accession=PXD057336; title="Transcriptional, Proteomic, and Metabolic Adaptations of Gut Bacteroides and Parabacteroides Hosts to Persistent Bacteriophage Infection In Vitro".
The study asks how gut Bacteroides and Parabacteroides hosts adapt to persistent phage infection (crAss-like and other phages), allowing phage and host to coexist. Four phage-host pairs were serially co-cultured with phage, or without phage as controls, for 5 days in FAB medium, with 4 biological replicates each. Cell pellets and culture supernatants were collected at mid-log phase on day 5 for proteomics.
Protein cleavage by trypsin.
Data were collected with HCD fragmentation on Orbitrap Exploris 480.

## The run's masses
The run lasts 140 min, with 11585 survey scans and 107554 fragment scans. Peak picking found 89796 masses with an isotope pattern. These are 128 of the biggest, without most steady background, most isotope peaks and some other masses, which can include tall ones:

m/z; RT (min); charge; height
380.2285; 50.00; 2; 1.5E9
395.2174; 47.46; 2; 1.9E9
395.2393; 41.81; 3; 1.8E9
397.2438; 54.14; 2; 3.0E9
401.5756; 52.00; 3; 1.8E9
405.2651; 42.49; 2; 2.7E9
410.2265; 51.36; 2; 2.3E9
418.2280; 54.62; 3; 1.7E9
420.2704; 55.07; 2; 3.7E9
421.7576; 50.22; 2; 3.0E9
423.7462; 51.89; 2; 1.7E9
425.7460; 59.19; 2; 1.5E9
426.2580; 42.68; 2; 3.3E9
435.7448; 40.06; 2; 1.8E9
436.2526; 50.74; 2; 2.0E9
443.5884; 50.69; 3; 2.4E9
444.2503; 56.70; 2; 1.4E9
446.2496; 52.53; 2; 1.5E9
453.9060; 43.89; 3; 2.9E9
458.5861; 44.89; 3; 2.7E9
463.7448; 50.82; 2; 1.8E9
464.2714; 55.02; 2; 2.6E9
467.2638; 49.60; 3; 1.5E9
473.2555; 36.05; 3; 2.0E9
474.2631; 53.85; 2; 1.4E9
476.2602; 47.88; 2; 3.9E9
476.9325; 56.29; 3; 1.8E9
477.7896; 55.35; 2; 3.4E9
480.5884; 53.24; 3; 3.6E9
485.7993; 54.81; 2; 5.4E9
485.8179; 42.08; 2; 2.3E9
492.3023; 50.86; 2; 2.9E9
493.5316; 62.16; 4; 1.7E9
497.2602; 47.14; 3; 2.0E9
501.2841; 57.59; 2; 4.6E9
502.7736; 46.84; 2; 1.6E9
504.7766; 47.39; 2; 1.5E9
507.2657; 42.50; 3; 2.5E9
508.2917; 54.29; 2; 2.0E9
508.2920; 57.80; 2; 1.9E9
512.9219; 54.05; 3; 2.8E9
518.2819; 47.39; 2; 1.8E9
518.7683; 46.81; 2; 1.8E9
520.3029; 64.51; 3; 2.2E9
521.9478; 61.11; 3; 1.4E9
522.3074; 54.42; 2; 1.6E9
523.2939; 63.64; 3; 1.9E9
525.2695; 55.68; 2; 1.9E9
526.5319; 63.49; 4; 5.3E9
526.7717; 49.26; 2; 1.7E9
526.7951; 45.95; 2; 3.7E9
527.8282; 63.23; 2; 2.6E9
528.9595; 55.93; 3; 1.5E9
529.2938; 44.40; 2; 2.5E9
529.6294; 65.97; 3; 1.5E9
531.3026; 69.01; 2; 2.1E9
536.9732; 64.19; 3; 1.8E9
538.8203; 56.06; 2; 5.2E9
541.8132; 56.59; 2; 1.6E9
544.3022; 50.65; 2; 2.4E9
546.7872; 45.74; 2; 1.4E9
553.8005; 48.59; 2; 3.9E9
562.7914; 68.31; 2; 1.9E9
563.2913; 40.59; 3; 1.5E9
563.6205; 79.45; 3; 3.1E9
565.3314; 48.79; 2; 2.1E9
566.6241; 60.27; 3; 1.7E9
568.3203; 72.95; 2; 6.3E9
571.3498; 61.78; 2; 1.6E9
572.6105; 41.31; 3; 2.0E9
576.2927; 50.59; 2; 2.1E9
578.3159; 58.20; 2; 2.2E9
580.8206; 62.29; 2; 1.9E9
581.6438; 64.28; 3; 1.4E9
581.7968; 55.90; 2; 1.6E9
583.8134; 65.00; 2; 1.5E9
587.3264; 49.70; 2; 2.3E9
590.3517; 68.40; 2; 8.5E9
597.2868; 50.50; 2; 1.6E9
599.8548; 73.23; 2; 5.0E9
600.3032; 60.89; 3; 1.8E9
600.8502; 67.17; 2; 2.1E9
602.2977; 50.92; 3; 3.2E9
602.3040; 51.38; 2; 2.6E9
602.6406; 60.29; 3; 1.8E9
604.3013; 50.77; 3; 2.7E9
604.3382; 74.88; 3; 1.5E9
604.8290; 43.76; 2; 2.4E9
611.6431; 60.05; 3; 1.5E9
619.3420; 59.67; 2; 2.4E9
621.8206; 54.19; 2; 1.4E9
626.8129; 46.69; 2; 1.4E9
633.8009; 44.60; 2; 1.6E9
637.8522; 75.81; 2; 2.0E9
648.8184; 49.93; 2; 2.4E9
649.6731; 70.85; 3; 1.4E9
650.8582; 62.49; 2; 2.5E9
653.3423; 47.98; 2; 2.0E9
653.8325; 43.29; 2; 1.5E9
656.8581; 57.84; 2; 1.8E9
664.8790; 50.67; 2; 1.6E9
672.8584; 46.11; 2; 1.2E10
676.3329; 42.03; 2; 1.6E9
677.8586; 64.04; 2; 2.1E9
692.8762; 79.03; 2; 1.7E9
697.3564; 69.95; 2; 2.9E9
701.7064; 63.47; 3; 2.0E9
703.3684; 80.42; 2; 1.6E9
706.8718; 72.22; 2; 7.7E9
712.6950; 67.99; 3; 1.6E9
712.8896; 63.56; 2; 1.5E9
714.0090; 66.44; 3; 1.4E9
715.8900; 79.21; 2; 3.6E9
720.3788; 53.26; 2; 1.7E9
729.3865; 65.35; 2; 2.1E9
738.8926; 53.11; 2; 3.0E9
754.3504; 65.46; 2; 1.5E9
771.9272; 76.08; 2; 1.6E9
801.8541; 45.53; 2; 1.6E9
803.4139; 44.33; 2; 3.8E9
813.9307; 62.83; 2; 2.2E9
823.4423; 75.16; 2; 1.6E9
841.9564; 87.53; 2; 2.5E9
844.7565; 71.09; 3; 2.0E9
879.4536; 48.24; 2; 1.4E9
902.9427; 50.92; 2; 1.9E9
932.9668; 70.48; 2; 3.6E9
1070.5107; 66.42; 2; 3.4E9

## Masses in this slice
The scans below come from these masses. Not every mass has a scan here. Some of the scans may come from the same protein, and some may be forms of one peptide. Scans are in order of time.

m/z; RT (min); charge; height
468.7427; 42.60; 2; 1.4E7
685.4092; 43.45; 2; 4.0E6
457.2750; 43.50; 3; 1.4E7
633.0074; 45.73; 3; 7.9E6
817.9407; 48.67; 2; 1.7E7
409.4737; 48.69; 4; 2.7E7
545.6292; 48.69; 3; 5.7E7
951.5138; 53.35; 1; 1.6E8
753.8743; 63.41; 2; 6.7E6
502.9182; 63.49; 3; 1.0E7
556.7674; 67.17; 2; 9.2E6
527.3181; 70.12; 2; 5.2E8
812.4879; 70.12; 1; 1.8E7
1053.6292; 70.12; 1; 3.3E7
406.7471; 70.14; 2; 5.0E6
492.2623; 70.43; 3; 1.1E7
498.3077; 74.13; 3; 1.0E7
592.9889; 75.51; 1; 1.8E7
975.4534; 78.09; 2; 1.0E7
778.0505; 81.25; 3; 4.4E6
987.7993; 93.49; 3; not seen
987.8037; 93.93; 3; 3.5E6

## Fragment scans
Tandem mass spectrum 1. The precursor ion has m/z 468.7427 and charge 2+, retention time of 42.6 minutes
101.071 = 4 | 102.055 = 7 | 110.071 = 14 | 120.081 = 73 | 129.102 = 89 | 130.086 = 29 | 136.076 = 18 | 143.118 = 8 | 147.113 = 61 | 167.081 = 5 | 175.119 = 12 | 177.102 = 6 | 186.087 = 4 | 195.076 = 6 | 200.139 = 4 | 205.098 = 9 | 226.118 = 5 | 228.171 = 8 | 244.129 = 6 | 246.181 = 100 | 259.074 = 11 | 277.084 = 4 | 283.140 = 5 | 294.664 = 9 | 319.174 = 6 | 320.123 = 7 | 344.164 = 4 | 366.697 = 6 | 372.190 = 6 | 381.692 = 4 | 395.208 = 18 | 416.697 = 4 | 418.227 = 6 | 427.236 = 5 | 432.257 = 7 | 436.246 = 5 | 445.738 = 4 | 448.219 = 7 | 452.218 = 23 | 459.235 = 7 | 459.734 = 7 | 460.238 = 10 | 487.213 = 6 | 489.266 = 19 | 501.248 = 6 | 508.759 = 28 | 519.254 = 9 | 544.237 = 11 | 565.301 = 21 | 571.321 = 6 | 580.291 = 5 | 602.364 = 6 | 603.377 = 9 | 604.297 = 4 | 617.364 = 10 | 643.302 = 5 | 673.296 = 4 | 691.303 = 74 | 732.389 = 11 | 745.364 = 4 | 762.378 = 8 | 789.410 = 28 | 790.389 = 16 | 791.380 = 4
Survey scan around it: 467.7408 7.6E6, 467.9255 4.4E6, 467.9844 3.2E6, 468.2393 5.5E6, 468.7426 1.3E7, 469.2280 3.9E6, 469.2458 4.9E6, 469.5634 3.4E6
Potential peptides:
* FGDKAGDVK | near certain, 99%
Protein: DNA-directed RNA polymerase subunit beta (rpoB, A0A4Q5HJ40, Bacteroides intestinalis)
Fragment ions: 147.11 y(1), 246.18 y(2), 418.23 y(4), 489.27 y(5), 617.36 y(6), 732.39 y(7), 366.70 y(7)²⁺, 789.41 y(8), 395.21 y(8)²⁺, 205.10 b(2), 320.12 b(3), 448.22 b(4), 519.25 b(5), 691.30 b(7), 129.10 y(1)-H2O, 130.09 y(1)-NH3, 228.17 y(2)-H2O, 501.25 b(5)-H2O, 673.30 b(7)-H2O, 177.10 a(2), 459.73 prec-H2O²⁺, 200.14 int(KA), 244.13 int(DK), 372.19 int(GDKA), 120.08 F immonium

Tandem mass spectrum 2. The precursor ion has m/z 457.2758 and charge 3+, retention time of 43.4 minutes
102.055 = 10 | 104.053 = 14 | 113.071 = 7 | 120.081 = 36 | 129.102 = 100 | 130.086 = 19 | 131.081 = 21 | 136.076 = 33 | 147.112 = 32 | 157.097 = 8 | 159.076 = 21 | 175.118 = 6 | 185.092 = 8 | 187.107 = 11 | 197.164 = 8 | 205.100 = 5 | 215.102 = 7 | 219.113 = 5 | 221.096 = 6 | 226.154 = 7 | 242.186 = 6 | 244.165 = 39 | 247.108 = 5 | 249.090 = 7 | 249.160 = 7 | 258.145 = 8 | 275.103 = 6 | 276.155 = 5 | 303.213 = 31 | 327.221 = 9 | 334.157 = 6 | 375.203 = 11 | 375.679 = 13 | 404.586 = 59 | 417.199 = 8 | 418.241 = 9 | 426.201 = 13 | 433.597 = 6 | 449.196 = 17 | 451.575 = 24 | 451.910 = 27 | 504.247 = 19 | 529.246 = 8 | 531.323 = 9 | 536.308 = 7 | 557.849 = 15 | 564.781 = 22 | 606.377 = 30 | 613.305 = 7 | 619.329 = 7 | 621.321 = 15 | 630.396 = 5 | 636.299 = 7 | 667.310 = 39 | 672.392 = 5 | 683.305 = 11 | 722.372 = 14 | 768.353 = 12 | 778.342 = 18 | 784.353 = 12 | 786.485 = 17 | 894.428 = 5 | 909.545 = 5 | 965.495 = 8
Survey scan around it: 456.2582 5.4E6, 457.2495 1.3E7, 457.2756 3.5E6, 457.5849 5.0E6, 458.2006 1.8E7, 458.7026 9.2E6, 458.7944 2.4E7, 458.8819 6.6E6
Potential peptides:
* ASPSLKGVVIDKR | near certain, 99%
Protein: DNA-directed RNA polymerase subunit beta (rpoB, A0A4Q5HJ40, Bacteroides intestinalis)
Fragment ions: 175.12 y(1), 303.21 y(2), 418.24 y(3), 531.32 y(4), 630.40 y(5), 786.49 y(7), 557.85 y(10)²⁺, 606.38 y(11)²⁺, 404.59 y(11)³⁺, 433.60 y(12)³⁺, 159.08 b(2), 131.08 a(2)
Likely interfering peptide: M[+15.9949]TYEMPK, 2+, precursor 458.20. Ions: 147.11 y(1), 244.17 y(2), 249.09 b(2), 375.20 y(3), 504.25 y(4), 667.31 y(5), 768.35 y(6)

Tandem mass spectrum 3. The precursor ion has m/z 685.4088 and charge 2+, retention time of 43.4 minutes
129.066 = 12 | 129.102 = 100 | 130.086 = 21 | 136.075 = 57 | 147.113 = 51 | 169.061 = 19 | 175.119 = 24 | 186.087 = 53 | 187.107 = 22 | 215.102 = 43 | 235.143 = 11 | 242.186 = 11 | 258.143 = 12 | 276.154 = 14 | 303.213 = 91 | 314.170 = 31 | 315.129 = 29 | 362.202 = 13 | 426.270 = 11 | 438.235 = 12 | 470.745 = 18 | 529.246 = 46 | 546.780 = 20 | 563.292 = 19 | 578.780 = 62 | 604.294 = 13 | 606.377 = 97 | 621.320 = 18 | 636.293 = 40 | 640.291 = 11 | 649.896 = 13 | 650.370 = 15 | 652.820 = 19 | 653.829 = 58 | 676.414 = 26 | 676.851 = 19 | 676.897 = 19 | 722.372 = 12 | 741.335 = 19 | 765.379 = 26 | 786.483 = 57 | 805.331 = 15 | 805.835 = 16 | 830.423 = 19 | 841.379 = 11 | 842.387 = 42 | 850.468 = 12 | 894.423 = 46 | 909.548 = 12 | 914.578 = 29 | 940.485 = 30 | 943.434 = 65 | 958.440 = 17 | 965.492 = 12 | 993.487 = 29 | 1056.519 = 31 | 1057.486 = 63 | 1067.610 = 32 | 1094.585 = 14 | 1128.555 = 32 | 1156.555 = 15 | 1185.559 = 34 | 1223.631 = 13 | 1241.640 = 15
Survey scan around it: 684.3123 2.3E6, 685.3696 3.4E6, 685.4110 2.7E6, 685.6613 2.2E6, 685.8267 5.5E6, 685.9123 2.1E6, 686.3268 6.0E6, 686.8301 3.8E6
The same neutral mass as scan 2, at another charge and at about the same time. The peaks in common include scan 2's y(1), y(2), y(7) and y(11)²⁺.
Potential peptides:
* ASPSLKGVVIDKR | near certain, 99%
Protein: DNA-directed RNA polymerase subunit beta (rpoB, A0A4Q5HJ40, Bacteroides intestinalis)
Fragment ions: 175.12 y(1), 303.21 y(2), 786.48 y(7), 914.58 y(8), 606.38 y(11)²⁺, 649.90 y(12)²⁺, 1067.61 b(11), 438.24 b(5)-H2O, 362.20 b(8)-NH3²⁺, 676.90 prec-NH3²⁺, 426.27 int(PSLK)
Likely interfering peptide: KLYDKGEFIEK, 2+, precursor 685.37. Ions: 147.11 y(1), 242.19 b(2), 276.15 y(2), 722.37 y(6), 850.47 y(7), 965.49 y(8), 1094.59 b(9), 1128.56 y(9), 1223.63 b(10), 1241.64 y(10)

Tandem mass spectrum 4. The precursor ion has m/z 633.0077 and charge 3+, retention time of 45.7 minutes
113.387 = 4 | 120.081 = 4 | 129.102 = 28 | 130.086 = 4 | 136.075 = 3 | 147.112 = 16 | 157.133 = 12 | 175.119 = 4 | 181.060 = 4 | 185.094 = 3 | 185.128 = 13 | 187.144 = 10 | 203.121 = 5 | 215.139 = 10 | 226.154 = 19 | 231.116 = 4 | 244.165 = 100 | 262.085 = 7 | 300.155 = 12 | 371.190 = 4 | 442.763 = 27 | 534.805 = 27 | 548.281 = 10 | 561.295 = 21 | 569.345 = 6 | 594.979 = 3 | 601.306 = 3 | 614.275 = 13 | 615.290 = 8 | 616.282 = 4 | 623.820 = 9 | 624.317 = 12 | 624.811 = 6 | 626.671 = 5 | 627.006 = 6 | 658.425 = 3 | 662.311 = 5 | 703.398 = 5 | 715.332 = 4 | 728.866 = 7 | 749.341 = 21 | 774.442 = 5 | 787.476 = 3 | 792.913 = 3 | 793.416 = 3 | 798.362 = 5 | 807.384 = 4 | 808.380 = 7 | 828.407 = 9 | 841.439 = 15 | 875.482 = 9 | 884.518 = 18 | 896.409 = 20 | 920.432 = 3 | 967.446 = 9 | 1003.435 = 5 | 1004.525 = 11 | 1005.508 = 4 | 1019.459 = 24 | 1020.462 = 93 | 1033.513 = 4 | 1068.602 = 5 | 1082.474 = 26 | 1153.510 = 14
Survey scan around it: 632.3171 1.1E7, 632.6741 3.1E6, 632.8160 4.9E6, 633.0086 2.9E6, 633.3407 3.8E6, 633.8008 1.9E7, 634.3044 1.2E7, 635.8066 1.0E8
Potential peptides:
* ITPKGESDPSPEEKLLR as its M+1 isotope | near certain, 99%
Protein: DNA-directed RNA polymerase subunit beta (rpoB, A0A4Q5HJ40, Bacteroides intestinalis)
Fragment ions: 175.12 y(1), 658.43 y(5), 884.52 y(7), 442.76 y(7)²⁺, 1068.60 y(9), 534.81 y(9)²⁺, 728.87 y(13)²⁺, 792.91 y(14)²⁺, 841.44 y(15)²⁺, 561.30 y(15)³⁺, 594.98 y(16)³⁺, 215.14 b(2), 828.41 b(8), 187.14 a(2), 626.67 prec-H2O³⁺, 627.01 prec-H2O³⁺ isotope, 793.42 y(14)²⁺ isotope

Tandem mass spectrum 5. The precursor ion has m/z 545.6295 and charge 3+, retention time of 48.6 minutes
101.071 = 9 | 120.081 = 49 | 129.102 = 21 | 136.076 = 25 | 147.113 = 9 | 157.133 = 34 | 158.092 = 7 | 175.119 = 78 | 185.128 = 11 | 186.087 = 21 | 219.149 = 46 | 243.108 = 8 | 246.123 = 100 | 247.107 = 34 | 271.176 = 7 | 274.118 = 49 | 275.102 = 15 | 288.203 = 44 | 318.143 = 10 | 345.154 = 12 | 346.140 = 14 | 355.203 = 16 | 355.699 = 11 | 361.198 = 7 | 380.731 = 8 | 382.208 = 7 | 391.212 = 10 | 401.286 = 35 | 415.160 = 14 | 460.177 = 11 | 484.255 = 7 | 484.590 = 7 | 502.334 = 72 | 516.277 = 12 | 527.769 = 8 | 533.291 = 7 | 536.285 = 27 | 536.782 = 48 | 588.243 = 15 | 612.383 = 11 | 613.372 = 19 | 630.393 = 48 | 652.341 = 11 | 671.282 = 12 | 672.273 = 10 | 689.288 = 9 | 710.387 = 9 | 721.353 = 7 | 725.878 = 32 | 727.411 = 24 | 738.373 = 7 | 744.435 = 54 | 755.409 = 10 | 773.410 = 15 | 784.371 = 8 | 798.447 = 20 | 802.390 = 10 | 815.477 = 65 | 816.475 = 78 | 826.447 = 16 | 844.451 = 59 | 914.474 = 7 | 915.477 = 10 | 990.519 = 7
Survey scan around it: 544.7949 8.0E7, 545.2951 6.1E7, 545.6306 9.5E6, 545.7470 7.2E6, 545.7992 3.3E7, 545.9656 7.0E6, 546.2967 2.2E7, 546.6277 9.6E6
Potential peptides:
* AIFGDKAGDVKDASLK | very likely, 90%
Protein: DNA-directed RNA polymerase subunit beta (rpoB, A0A4Q5HJ40, Bacteroides intestinalis)
Fragment ions: 147.11 y(1), 533.29 y(5), 380.73 y(7)²⁺, 652.34 y(13)²⁺, 725.88 y(14)²⁺, 484.26 y(14)³⁺, 185.13 b(2), 129.10 y(1)-H2O, 915.48 y(9)-NH3, 773.41 y(15)-H2O²⁺, 157.13 a(2), 120.08 F immonium, 484.59 y(14)³⁺ isotope

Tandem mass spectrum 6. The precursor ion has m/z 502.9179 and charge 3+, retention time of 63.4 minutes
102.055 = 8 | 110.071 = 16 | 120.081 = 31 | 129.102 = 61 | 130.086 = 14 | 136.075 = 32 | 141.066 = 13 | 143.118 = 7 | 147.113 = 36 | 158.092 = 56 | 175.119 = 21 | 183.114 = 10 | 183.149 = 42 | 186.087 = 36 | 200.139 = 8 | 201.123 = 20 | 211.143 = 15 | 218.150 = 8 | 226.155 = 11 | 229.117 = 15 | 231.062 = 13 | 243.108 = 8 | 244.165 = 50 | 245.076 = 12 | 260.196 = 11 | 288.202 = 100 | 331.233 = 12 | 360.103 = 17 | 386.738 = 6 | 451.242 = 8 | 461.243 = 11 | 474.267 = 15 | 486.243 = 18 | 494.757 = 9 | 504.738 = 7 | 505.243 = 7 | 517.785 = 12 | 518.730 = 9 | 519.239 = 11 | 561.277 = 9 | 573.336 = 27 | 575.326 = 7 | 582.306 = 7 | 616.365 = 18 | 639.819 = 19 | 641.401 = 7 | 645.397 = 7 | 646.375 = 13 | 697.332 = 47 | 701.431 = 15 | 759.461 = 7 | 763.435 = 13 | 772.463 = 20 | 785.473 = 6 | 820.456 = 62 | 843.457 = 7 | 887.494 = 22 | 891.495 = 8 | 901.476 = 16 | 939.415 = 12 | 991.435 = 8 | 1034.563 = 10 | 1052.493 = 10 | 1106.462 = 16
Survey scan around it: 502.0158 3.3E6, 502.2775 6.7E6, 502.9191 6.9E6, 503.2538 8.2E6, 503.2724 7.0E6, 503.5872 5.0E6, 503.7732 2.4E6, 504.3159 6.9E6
Potential peptides:
* IDDEFDAKVADLR | near certain, 99%
Protein: DNA-directed RNA polymerase subunit beta (rpoB, A0A4Q5HJ40, Bacteroides intestinalis)
Fragment ions: 175.12 y(1), 288.20 y(2), 474.27 y(4), 573.34 y(5), 701.43 y(6), 772.46 y(7), 386.74 y(7)²⁺, 887.49 y(8), 1034.56 y(9), 517.79 y(9)²⁺, 582.31 y(10)²⁺, 639.82 y(11)²⁺, 697.33 y(12)²⁺, 229.12 b(2), 158.09 y(1)-NH3, 201.12 a(2), 360.10 int(DDE), 102.06 E immonium, 120.08 F immonium
Likely interfering peptide: NAGFDGIALK, 2+, precursor 503.27. Ions: 147.11 y(1), 186.09 b(2), 243.11 b(3), 260.20 y(2), 331.23 y(3), 616.37 y(6), 763.44 y(7), 820.46 y(8), 891.50 y(9)

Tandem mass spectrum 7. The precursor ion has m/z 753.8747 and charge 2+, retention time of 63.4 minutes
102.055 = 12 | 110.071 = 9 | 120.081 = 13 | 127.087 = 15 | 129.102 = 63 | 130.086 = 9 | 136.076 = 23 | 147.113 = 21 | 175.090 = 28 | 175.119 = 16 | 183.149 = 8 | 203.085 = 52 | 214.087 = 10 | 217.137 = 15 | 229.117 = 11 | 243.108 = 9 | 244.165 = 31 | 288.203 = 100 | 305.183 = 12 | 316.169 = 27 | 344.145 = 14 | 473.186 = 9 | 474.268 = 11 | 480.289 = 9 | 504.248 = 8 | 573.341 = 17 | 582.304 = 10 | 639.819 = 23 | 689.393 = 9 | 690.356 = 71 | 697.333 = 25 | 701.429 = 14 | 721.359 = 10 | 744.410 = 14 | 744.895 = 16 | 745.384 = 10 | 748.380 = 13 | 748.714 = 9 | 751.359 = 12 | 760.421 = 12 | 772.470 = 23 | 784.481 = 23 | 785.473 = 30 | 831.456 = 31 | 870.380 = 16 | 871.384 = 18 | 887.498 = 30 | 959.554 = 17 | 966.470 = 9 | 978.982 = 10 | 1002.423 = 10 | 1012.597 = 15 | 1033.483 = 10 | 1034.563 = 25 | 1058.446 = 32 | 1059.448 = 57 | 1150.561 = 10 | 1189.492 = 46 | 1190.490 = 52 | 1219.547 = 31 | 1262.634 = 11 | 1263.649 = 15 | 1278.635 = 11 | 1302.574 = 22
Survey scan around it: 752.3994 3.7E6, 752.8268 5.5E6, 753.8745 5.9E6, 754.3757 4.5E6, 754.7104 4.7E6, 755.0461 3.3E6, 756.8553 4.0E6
The same neutral mass as scan 6, at another charge and at about the same time. Recurring here: scan 6's y(5), y(6), y(7), y(8), y(9), y(10)²⁺, y(11)²⁺ and y(12)²⁺.
Potential peptides:
* IDDEFDAKVADLR | near certain, 99%
Protein: DNA-directed RNA polymerase subunit beta (rpoB, A0A4Q5HJ40, Bacteroides intestinalis)
Fragment ions: 175.12 y(1), 288.20 y(2), 474.27 y(4), 573.34 y(5), 701.43 y(6), 772.47 y(7), 887.50 y(8), 1034.56 y(9), 582.30 y(10)²⁺, 1278.64 y(11), 639.82 y(11)²⁺, 697.33 y(12)²⁺, 229.12 b(2), 344.15 b(3), 473.19 b(4), 1033.48 b(9), 1219.55 b(11), 102.06 E immonium, 120.08 F immonium
Likely interfering peptide: AMIMGMSSEAGYEK, 2+, precursor 752.83. Ions: 147.11 y(1), 203.09 b(2), 316.17 b(3), 870.38 y(8), 1058.45 y(10), 1189.49 y(11), 1302.57 y(12)

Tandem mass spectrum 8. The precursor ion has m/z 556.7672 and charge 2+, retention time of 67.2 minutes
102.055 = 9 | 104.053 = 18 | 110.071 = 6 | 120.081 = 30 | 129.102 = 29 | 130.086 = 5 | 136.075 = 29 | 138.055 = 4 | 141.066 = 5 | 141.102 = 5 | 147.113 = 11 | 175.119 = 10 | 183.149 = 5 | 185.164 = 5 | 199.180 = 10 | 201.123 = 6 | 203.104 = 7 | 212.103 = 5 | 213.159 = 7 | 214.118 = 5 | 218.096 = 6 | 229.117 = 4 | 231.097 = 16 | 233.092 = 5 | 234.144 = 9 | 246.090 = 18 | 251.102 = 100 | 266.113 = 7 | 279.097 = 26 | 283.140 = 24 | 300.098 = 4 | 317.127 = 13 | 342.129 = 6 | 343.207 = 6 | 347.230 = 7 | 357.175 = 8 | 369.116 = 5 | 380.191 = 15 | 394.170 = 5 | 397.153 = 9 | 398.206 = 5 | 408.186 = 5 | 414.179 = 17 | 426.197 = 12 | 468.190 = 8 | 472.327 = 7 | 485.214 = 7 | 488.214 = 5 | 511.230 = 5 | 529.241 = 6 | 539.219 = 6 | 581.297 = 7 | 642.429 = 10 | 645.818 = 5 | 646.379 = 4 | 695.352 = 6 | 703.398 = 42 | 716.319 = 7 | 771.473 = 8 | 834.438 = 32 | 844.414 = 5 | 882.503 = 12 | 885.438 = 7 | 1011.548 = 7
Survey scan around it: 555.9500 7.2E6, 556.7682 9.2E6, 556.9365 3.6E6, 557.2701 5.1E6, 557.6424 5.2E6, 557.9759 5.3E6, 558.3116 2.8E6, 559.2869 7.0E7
Potential peptides:
* DYMGADIISK | near certain, 99%
Protein: DNA-directed RNA polymerase subunit beta (rpoB, A0A4Q5HJ40, Bacteroides intestinalis)
Fragment ions: 147.11 y(1), 234.14 y(2), 347.23 y(3), 646.38 y(6), 703.40 y(7), 834.44 y(8), 279.10 b(2), 129.10 y(1)-H2O, 130.09 y(1)-NH3, 251.10 a(2), 357.18 int(GADI), 104.05 M immonium, 136.08 Y immonium

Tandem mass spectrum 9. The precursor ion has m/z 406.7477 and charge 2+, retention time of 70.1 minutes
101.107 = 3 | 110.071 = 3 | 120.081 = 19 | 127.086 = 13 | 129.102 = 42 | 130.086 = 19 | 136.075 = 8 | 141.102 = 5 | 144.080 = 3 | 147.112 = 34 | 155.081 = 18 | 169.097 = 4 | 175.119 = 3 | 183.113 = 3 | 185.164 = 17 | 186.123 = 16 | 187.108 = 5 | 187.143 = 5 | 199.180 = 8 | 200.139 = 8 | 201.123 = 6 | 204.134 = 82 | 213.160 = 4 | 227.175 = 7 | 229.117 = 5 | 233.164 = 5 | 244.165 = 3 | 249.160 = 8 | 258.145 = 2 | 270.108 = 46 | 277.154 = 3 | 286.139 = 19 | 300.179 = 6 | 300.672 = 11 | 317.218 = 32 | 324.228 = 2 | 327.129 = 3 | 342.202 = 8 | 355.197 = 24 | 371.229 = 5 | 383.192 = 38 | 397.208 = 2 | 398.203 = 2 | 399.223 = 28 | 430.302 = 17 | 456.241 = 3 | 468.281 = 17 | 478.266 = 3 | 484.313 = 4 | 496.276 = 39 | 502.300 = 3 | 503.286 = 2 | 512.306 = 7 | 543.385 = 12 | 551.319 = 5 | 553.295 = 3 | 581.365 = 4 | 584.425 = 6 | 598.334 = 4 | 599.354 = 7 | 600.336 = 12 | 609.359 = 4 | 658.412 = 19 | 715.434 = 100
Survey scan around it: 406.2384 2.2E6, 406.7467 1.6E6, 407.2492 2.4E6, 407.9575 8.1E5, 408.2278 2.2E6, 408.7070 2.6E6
Potential peptides:
* PGDILIGK | near certain, 99%
Protein: DNA-directed RNA polymerase subunit beta (rpoB, A0A4Q5HJ40, Bacteroides intestinalis)
Fragment ions: 147.11 y(1), 204.13 y(2), 317.22 y(3), 430.30 y(4), 543.39 y(5), 658.41 y(6), 715.43 y(7), 155.08 b(2), 270.11 b(3), 383.19 b(4), 496.28 b(5), 609.36 b(6), 129.10 y(1)-H2O, 130.09 y(1)-NH3, 186.12 y(2)-H2O, 187.11 y(2)-NH3, 478.27 b(5)-H2O, 127.09 a(2), 355.20 a(4), 468.28 a(5), 581.37 a(6), 199.18 int(IL-CO), 201.12 int(DI-CO), 227.18 int(IL), 229.12 int(DI), 286.14 int(GDI), 342.20 int(DIL), 399.22 int(GDIL), 101.11 K immonium

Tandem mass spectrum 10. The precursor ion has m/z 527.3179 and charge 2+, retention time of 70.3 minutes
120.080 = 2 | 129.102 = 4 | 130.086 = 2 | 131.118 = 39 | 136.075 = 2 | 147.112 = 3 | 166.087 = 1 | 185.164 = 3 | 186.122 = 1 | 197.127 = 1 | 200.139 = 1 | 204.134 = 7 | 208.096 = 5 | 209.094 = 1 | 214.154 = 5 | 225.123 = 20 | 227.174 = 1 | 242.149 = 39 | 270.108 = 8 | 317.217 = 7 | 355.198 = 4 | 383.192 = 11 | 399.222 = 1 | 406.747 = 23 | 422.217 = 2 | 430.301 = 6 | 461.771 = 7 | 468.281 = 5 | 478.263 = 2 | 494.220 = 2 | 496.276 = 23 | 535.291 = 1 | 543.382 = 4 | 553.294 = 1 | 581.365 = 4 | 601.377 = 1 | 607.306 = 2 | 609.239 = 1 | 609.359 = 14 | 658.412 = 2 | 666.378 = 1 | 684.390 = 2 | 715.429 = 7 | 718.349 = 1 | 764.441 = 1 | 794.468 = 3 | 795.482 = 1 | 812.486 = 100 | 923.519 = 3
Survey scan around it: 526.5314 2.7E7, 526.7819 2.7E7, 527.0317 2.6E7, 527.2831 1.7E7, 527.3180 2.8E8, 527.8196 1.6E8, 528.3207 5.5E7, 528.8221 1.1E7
Against scan 9, this peptide measures about 241.14 Da heavier. The two peak together, so the shorter may have broken off the longer in the ion source. The peaks in common include that scan's y(1), y(2), y(3), y(4), y(5), y(6) and y(7).
Potential peptides:
* IQPGDILIGK | near certain, 99%
Protein: DNA-directed RNA polymerase subunit beta (rpoB, A0A4Q5HJ40, Bacteroides intestinalis)
Fragment ions: 147.11 y(1), 204.13 y(2), 317.22 y(3), 430.30 y(4), 543.38 y(5), 658.41 y(6), 715.43 y(7), 812.49 y(8), 406.75 y(8)²⁺, 242.15 b(2), 129.10 y(1)-H2O, 130.09 y(1)-NH3, 186.12 y(2)-H2O, 794.47 y(8)-H2O, 923.52 y(9)-NH3, 461.77 y(9)-H2O²⁺, 225.12 b(2)-NH3, 494.22 b(5)-NH3, 607.31 b(6)-NH3, 214.15 a(2), 227.17 int(IL), 270.11 int(PGD), 383.19 int(PGDI), 399.22 int(GDIL), 496.28 int(PGDIL), 609.36 int(PGDILI)

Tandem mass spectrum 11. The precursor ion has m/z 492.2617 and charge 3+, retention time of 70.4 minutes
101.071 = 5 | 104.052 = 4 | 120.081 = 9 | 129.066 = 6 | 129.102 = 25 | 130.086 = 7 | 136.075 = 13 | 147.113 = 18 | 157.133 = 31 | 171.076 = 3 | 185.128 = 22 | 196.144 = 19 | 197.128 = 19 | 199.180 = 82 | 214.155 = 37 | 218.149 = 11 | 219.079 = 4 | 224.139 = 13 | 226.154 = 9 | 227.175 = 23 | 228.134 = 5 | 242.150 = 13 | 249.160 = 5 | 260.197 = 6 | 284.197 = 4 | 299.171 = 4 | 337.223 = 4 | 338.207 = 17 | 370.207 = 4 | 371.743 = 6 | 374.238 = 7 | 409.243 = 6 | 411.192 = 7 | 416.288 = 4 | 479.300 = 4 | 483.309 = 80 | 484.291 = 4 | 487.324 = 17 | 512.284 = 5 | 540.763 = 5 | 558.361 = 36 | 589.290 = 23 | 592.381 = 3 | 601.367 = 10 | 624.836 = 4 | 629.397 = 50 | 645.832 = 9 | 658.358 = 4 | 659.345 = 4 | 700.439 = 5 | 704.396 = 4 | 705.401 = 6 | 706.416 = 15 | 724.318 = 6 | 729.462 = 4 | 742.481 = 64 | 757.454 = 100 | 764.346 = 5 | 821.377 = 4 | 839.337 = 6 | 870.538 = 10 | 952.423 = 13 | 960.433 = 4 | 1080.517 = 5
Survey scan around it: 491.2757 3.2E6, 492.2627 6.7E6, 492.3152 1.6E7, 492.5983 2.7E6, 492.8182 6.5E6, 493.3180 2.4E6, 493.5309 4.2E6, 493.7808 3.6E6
Potential peptides:
* ALLPKIDDEFDAK | near certain, 99%
Protein: DNA-directed RNA polymerase subunit beta (rpoB, A0A4Q5HJ40, Bacteroides intestinalis)
Fragment ions: 147.11 y(1), 218.15 y(2), 724.32 y(6), 839.34 y(7), 952.42 y(8), 1080.52 y(9), 540.76 y(9)²⁺, 589.29 y(10)²⁺, 645.83 y(11)²⁺, 185.13 b(2), 129.10 y(1)-H2O, 130.09 y(1)-NH3, 157.13 a(2), 120.08 F immonium
Likely interfering peptide: QILAALNIK, 2+, precursor 492.32. Ions: 242.15 b(2), 260.20 y(2), 374.24 y(3), 487.32 y(4), 558.36 y(5), 629.40 y(6), 742.48 y(7)

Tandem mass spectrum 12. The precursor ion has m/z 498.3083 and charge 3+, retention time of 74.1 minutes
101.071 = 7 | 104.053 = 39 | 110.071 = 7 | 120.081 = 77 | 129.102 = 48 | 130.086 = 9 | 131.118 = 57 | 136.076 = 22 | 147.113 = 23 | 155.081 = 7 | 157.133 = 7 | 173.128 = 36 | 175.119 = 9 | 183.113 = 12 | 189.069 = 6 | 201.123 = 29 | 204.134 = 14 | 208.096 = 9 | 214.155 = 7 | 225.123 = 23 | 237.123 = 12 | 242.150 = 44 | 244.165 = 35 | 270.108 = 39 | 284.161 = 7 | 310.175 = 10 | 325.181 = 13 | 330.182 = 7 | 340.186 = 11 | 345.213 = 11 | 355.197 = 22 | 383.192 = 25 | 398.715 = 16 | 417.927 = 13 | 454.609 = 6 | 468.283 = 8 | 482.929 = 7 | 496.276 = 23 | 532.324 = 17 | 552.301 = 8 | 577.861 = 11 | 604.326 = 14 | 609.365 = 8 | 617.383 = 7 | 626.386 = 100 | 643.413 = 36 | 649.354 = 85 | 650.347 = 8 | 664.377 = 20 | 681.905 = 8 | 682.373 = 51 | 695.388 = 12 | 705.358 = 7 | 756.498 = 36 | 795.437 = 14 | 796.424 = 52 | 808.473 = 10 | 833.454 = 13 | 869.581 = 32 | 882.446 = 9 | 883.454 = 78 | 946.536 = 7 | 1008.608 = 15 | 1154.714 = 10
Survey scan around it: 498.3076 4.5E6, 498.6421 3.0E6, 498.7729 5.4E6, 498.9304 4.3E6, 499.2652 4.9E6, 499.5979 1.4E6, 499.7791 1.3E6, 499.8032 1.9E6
Against scan 10, the neutral mass is about 439.28 Da heavier. Shared peaks include that scan's b(2) and y(1). Shifted by that mass, divided by the ion's charge: scan 10's y(2) to 643.41 (y(6) here), y(3) to 756.50 (y(7) here), y(4) to 869.58 (y(8) here), y(7) to 1154.71 (y(11) here), y(8)²⁺ to 626.39 (y(12)²⁺ here).
Potential peptides:
* IQPGDILIGKITPK | near certain, 99%
Protein: DNA-directed RNA polymerase subunit beta (rpoB, A0A4Q5HJ40, Bacteroides intestinalis)
Fragment ions: 147.11 y(1), 244.17 y(2), 345.21 y(3), 643.41 y(6), 756.50 y(7), 869.58 y(8), 1154.71 y(11), 577.86 y(11)²⁺, 626.39 y(12)²⁺, 417.93 y(12)³⁺, 242.15 b(2), 129.10 y(1)-H2O, 130.09 y(1)-NH3, 617.38 y(12)-H2O²⁺, 681.91 y(13)-NH3²⁺, 225.12 b(2)-NH3, 214.16 a(2), 270.11 int(PGD), 383.19 int(PGDI), 496.28 int(PGDIL), 101.07 Q immonium
Likely interfering peptide: ISFPLEYK, 2+, precursor 498.77. Ions: 201.12 b(2), 310.18 y(2), 552.30 y(4), 649.35 y(5), 796.42 y(6), 883.45 y(7)

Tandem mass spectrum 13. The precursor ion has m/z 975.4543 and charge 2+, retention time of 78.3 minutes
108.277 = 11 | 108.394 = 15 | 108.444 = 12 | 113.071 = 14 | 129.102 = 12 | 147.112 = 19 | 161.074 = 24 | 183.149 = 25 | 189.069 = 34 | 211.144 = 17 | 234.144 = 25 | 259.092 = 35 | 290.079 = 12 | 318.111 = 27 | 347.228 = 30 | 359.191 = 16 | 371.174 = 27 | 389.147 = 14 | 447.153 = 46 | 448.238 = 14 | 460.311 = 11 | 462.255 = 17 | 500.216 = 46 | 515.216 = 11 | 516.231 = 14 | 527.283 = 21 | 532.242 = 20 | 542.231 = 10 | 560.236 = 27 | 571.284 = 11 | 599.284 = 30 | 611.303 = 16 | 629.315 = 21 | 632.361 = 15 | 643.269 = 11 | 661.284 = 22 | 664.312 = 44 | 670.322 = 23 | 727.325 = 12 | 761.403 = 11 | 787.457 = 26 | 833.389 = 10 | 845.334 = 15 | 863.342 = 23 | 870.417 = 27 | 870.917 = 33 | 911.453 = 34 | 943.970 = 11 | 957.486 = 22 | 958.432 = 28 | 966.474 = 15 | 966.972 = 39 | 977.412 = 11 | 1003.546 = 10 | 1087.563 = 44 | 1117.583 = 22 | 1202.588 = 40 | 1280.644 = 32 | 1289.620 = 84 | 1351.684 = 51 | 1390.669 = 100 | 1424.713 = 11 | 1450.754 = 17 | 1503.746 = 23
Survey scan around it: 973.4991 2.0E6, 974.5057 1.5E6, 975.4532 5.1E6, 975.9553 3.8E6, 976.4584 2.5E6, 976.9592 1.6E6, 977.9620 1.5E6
Potential peptides:
* GMEELTSDIPNVSEEATK | near certain, 99%
Protein: DNA-directed RNA polymerase subunit beta (rpoB, A0A4Q5HJ40, Bacteroides intestinalis)
Fragment ions: 147.11 y(1), 448.24 y(4), 664.31 y(6), 1087.56 y(10), 1202.59 y(11), 1289.62 y(12), 1390.67 y(13), 1503.75 y(14), 189.07 b(2), 318.11 b(3), 447.15 b(4), 560.24 b(5), 661.28 b(6), 863.34 b(8), 129.10 y(1)-H2O, 542.23 b(5)-H2O, 643.27 b(6)-H2O, 845.33 b(8)-H2O, 161.07 a(2), 532.24 a(5), 183.15 int(IP-CO), 211.14 int(IP), 259.09 int(EE)

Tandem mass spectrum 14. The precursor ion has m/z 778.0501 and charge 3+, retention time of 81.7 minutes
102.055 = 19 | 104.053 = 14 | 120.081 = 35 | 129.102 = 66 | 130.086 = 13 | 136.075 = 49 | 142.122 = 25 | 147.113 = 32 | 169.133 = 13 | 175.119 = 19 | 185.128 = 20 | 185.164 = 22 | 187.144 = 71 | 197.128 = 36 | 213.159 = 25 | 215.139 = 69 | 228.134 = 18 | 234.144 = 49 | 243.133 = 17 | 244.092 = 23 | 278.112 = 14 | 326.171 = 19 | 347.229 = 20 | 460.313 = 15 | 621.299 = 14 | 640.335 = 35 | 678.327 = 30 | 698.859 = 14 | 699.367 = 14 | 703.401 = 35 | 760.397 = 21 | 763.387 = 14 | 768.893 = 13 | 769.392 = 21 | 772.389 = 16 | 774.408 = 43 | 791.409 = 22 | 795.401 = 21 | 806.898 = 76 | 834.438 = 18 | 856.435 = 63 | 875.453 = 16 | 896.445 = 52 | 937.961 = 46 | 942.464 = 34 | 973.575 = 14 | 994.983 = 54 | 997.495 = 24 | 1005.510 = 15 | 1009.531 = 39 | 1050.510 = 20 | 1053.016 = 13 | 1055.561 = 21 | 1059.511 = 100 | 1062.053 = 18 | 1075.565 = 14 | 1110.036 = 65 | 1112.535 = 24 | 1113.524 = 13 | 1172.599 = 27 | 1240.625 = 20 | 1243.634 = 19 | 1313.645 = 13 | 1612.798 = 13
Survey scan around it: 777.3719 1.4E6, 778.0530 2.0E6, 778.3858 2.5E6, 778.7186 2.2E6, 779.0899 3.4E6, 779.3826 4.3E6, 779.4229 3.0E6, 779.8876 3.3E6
Compared with scan 8, this peptide measures about 1219.61 Da heavier. The peaks in common include that scan's y(1), y(2), y(3), y(7) and y(8).
Potential peptides:
* LTENYVSEGVKDYMGADIISK | near certain, 99%
Protein: DNA-directed RNA polymerase subunit beta (rpoB, A0A4Q5HJ40, Bacteroides intestinalis)
Fragment ions: 147.11 y(1), 234.14 y(2), 347.23 y(3), 460.31 y(4), 703.40 y(7), 834.44 y(8), 997.50 y(9), 1112.54 y(10), 1240.63 y(11), 698.86 y(13)²⁺, 763.39 y(14)²⁺, 1612.80 y(15), 806.90 y(15)²⁺, 856.44 y(16)²⁺, 937.96 y(17)²⁺, 994.98 y(18)²⁺, 1059.51 y(19)²⁺, 1110.04 y(20)²⁺, 215.14 b(2), 621.30 b(5), 129.10 y(1)-H2O, 130.09 y(1)-NH3, 1050.51 y(19)-H2O²⁺, 197.13 b(2)-H2O, 326.17 b(3)-H2O, 187.14 a(2), 244.09 int(EN), 278.11 int(NY), 102.06 E immonium, 104.05 M immonium, 136.08 Y immonium, 699.37 y(13)²⁺ isotope

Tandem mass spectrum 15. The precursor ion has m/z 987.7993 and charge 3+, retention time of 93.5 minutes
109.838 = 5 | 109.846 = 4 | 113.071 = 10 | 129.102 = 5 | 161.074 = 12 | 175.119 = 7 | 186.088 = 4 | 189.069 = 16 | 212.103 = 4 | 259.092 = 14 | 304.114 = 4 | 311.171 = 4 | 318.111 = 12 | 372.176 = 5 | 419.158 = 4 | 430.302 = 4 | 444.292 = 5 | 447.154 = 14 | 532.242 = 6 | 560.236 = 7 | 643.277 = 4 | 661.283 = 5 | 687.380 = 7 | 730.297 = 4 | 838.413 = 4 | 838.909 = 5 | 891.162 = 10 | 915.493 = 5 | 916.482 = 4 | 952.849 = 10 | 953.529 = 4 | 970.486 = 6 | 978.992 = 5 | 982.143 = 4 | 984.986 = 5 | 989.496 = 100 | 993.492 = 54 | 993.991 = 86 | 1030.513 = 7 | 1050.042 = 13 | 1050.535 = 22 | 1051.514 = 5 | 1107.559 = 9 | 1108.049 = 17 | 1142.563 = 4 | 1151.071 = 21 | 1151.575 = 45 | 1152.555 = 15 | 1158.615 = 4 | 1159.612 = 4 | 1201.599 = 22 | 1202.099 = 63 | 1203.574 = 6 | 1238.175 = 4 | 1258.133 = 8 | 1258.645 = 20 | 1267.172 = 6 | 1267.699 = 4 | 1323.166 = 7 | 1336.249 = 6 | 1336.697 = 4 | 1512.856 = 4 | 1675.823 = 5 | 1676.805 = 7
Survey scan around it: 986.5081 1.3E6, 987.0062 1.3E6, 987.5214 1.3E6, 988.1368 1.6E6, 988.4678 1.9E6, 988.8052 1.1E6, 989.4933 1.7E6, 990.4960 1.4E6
Compared with scan 13, this peptide measures about 1011.48 Da heavier. The peaks in common include that scan's b(2), b(3), b(4), b(5) and b(6). Shifted by that mass: scan 13's y(1) to 1158.62 (y(10) here), y(6) to 1675.82 (y(15) here).
Potential peptides:
* GMEELTSDIPNVSEEATKDLDENGIVR | near certain, 99%
Protein: DNA-directed RNA polymerase subunit beta (rpoB, A0A4Q5HJ40, Bacteroides intestinalis)
Fragment ions: 175.12 y(1), 444.29 y(4), 687.38 y(6), 915.49 y(8), 1030.51 y(9), 1158.62 y(10), 1675.82 y(15), 838.41 y(15)²⁺, 993.49 y(18)²⁺, 1050.04 y(19)²⁺, 1107.56 y(20)²⁺, 1151.07 y(21)²⁺, 1201.60 y(22)²⁺, 1258.13 y(23)²⁺, 189.07 b(2), 318.11 b(3), 447.15 b(4), 560.24 b(5), 661.28 b(6), 984.99 y(18)-NH3²⁺, 1142.56 y(21)-NH3²⁺, 643.28 b(6)-H2O, 730.30 b(7)-H2O, 161.07 a(2), 419.16 a(4), 532.24 a(5), 982.14 prec-NH3³⁺, 304.11 int(TSD), 311.17 int(PNV), 372.18 int(EEL), 838.91 y(15)²⁺ isotope, 993.99 y(18)²⁺ isotope, 1050.54 y(19)²⁺ isotope, 1151.58 y(21)²⁺ isotope, 1159.61 y(10) isotope, 1202.10 y(22)²⁺ isotope, 1258.65 y(23)²⁺ isotope

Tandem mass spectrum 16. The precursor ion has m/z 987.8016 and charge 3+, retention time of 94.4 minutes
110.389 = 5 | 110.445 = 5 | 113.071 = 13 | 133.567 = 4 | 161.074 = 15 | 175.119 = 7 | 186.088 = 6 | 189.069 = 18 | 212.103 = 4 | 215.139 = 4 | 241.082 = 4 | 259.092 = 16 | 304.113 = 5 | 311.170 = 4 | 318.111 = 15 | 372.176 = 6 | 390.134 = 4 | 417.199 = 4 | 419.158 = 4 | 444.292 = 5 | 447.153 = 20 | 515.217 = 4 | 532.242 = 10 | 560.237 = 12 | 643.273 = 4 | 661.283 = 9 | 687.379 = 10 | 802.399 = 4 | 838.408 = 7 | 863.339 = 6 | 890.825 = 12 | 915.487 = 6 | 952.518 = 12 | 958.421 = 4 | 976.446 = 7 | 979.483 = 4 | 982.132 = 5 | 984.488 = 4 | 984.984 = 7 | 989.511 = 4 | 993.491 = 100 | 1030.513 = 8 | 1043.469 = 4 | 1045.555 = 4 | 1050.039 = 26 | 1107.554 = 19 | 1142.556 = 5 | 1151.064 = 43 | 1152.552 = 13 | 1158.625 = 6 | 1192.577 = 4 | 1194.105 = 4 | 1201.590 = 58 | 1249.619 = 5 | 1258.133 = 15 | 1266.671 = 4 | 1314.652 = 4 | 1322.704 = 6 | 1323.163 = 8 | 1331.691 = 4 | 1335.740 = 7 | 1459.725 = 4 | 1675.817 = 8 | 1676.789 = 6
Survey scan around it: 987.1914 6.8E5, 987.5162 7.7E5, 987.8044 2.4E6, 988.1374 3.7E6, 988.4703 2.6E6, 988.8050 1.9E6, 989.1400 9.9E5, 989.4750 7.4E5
Same precursor as scan 15. The peaks in common include that scan's y(15), y(15)²⁺, y(18)²⁺, y(19)²⁺, y(20)²⁺, y(21)²⁺, y(22)²⁺ and y(23)²⁺.
Potential peptides:
* GMEELTSDIPNVSEEATKDLDENGIVR | near certain, 99%
Protein: DNA-directed RNA polymerase subunit beta (rpoB, A0A4Q5HJ40, Bacteroides intestinalis)
Fragment ions: 175.12 y(1), 444.29 y(4), 687.38 y(6), 802.40 y(7), 915.49 y(8), 1030.51 y(9), 1158.63 y(10), 1459.73 y(13), 1675.82 y(15), 838.41 y(15)²⁺, 993.49 y(18)²⁺, 1050.04 y(19)²⁺, 1107.55 y(20)²⁺, 1151.06 y(21)²⁺, 1201.59 y(22)²⁺, 1258.13 y(23)²⁺, 189.07 b(2), 318.11 b(3), 447.15 b(4), 560.24 b(5), 661.28 b(6), 863.34 b(8), 984.49 y(18)-H2O²⁺, 984.98 y(18)-NH3²⁺, 1142.56 y(21)-NH3²⁺, 1192.58 y(22)-H2O²⁺, 1249.62 y(23)-NH3²⁺, 643.27 b(6)-H2O, 958.42 b(9)-H2O, 161.07 a(2), 419.16 a(4), 532.24 a(5), 982.13 prec-NH3³⁺, 212.10 int(PN), 215.14 int(LT), 241.08 int(EE-H2O), 259.09 int(EE), 304.11 int(TSD), 311.17 int(PNV), 372.18 int(EEL), 390.13 int(MEE), 417.20 int(LTSD)

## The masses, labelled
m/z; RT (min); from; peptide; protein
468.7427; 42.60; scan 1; FGDKAGDVK; rpoB
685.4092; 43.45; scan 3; ASPSLKGVVIDKR; rpoB
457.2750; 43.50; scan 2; ASPSLKGVVIDKR; rpoB
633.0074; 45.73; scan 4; ITPKGESDPSPEEKLLR as its M+1 isotope; rpoB
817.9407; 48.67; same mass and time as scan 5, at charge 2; AIFGDKAGDVKDASLK; rpoB
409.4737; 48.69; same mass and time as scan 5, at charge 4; AIFGDKAGDVKDASLK; rpoB
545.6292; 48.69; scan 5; AIFGDKAGDVKDASLK; rpoB
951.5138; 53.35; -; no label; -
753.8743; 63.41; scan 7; IDDEFDAKVADLR; rpoB
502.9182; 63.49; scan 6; IDDEFDAKVADLR; rpoB
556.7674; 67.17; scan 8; DYMGADIISK; rpoB
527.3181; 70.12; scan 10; IQPGDILIGK; rpoB
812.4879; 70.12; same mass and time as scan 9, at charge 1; PGDILIGK; rpoB
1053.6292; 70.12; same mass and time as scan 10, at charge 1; IQPGDILIGK; rpoB
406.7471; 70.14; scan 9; PGDILIGK; rpoB
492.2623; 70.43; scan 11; ALLPKIDDEFDAK; rpoB
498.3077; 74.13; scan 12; IQPGDILIGKITPK; rpoB
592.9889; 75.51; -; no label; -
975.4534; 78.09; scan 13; GMEELTSDIPNVSEEATK; rpoB
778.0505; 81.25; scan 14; LTENYVSEGVKDYMGADIISK; rpoB
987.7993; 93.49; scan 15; GMEELTSDIPNVSEEATKDLDENGIVR; rpoB
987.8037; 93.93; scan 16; GMEELTSDIPNVSEEATKDLDENGIVR; rpoB

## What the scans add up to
- Scans 1, 2, 3, 4, 5, 6, 7, 8, 9, 10, 11, 12, 13, 14, 15 and 16: 13 peptides of DNA-directed RNA polymerase subunit beta (rpoB, A0A4Q5HJ40, Bacteroides intestinalis). These scans cover residues 813-839, 844-899, 916-933 and 943-963 of its 1270 residues.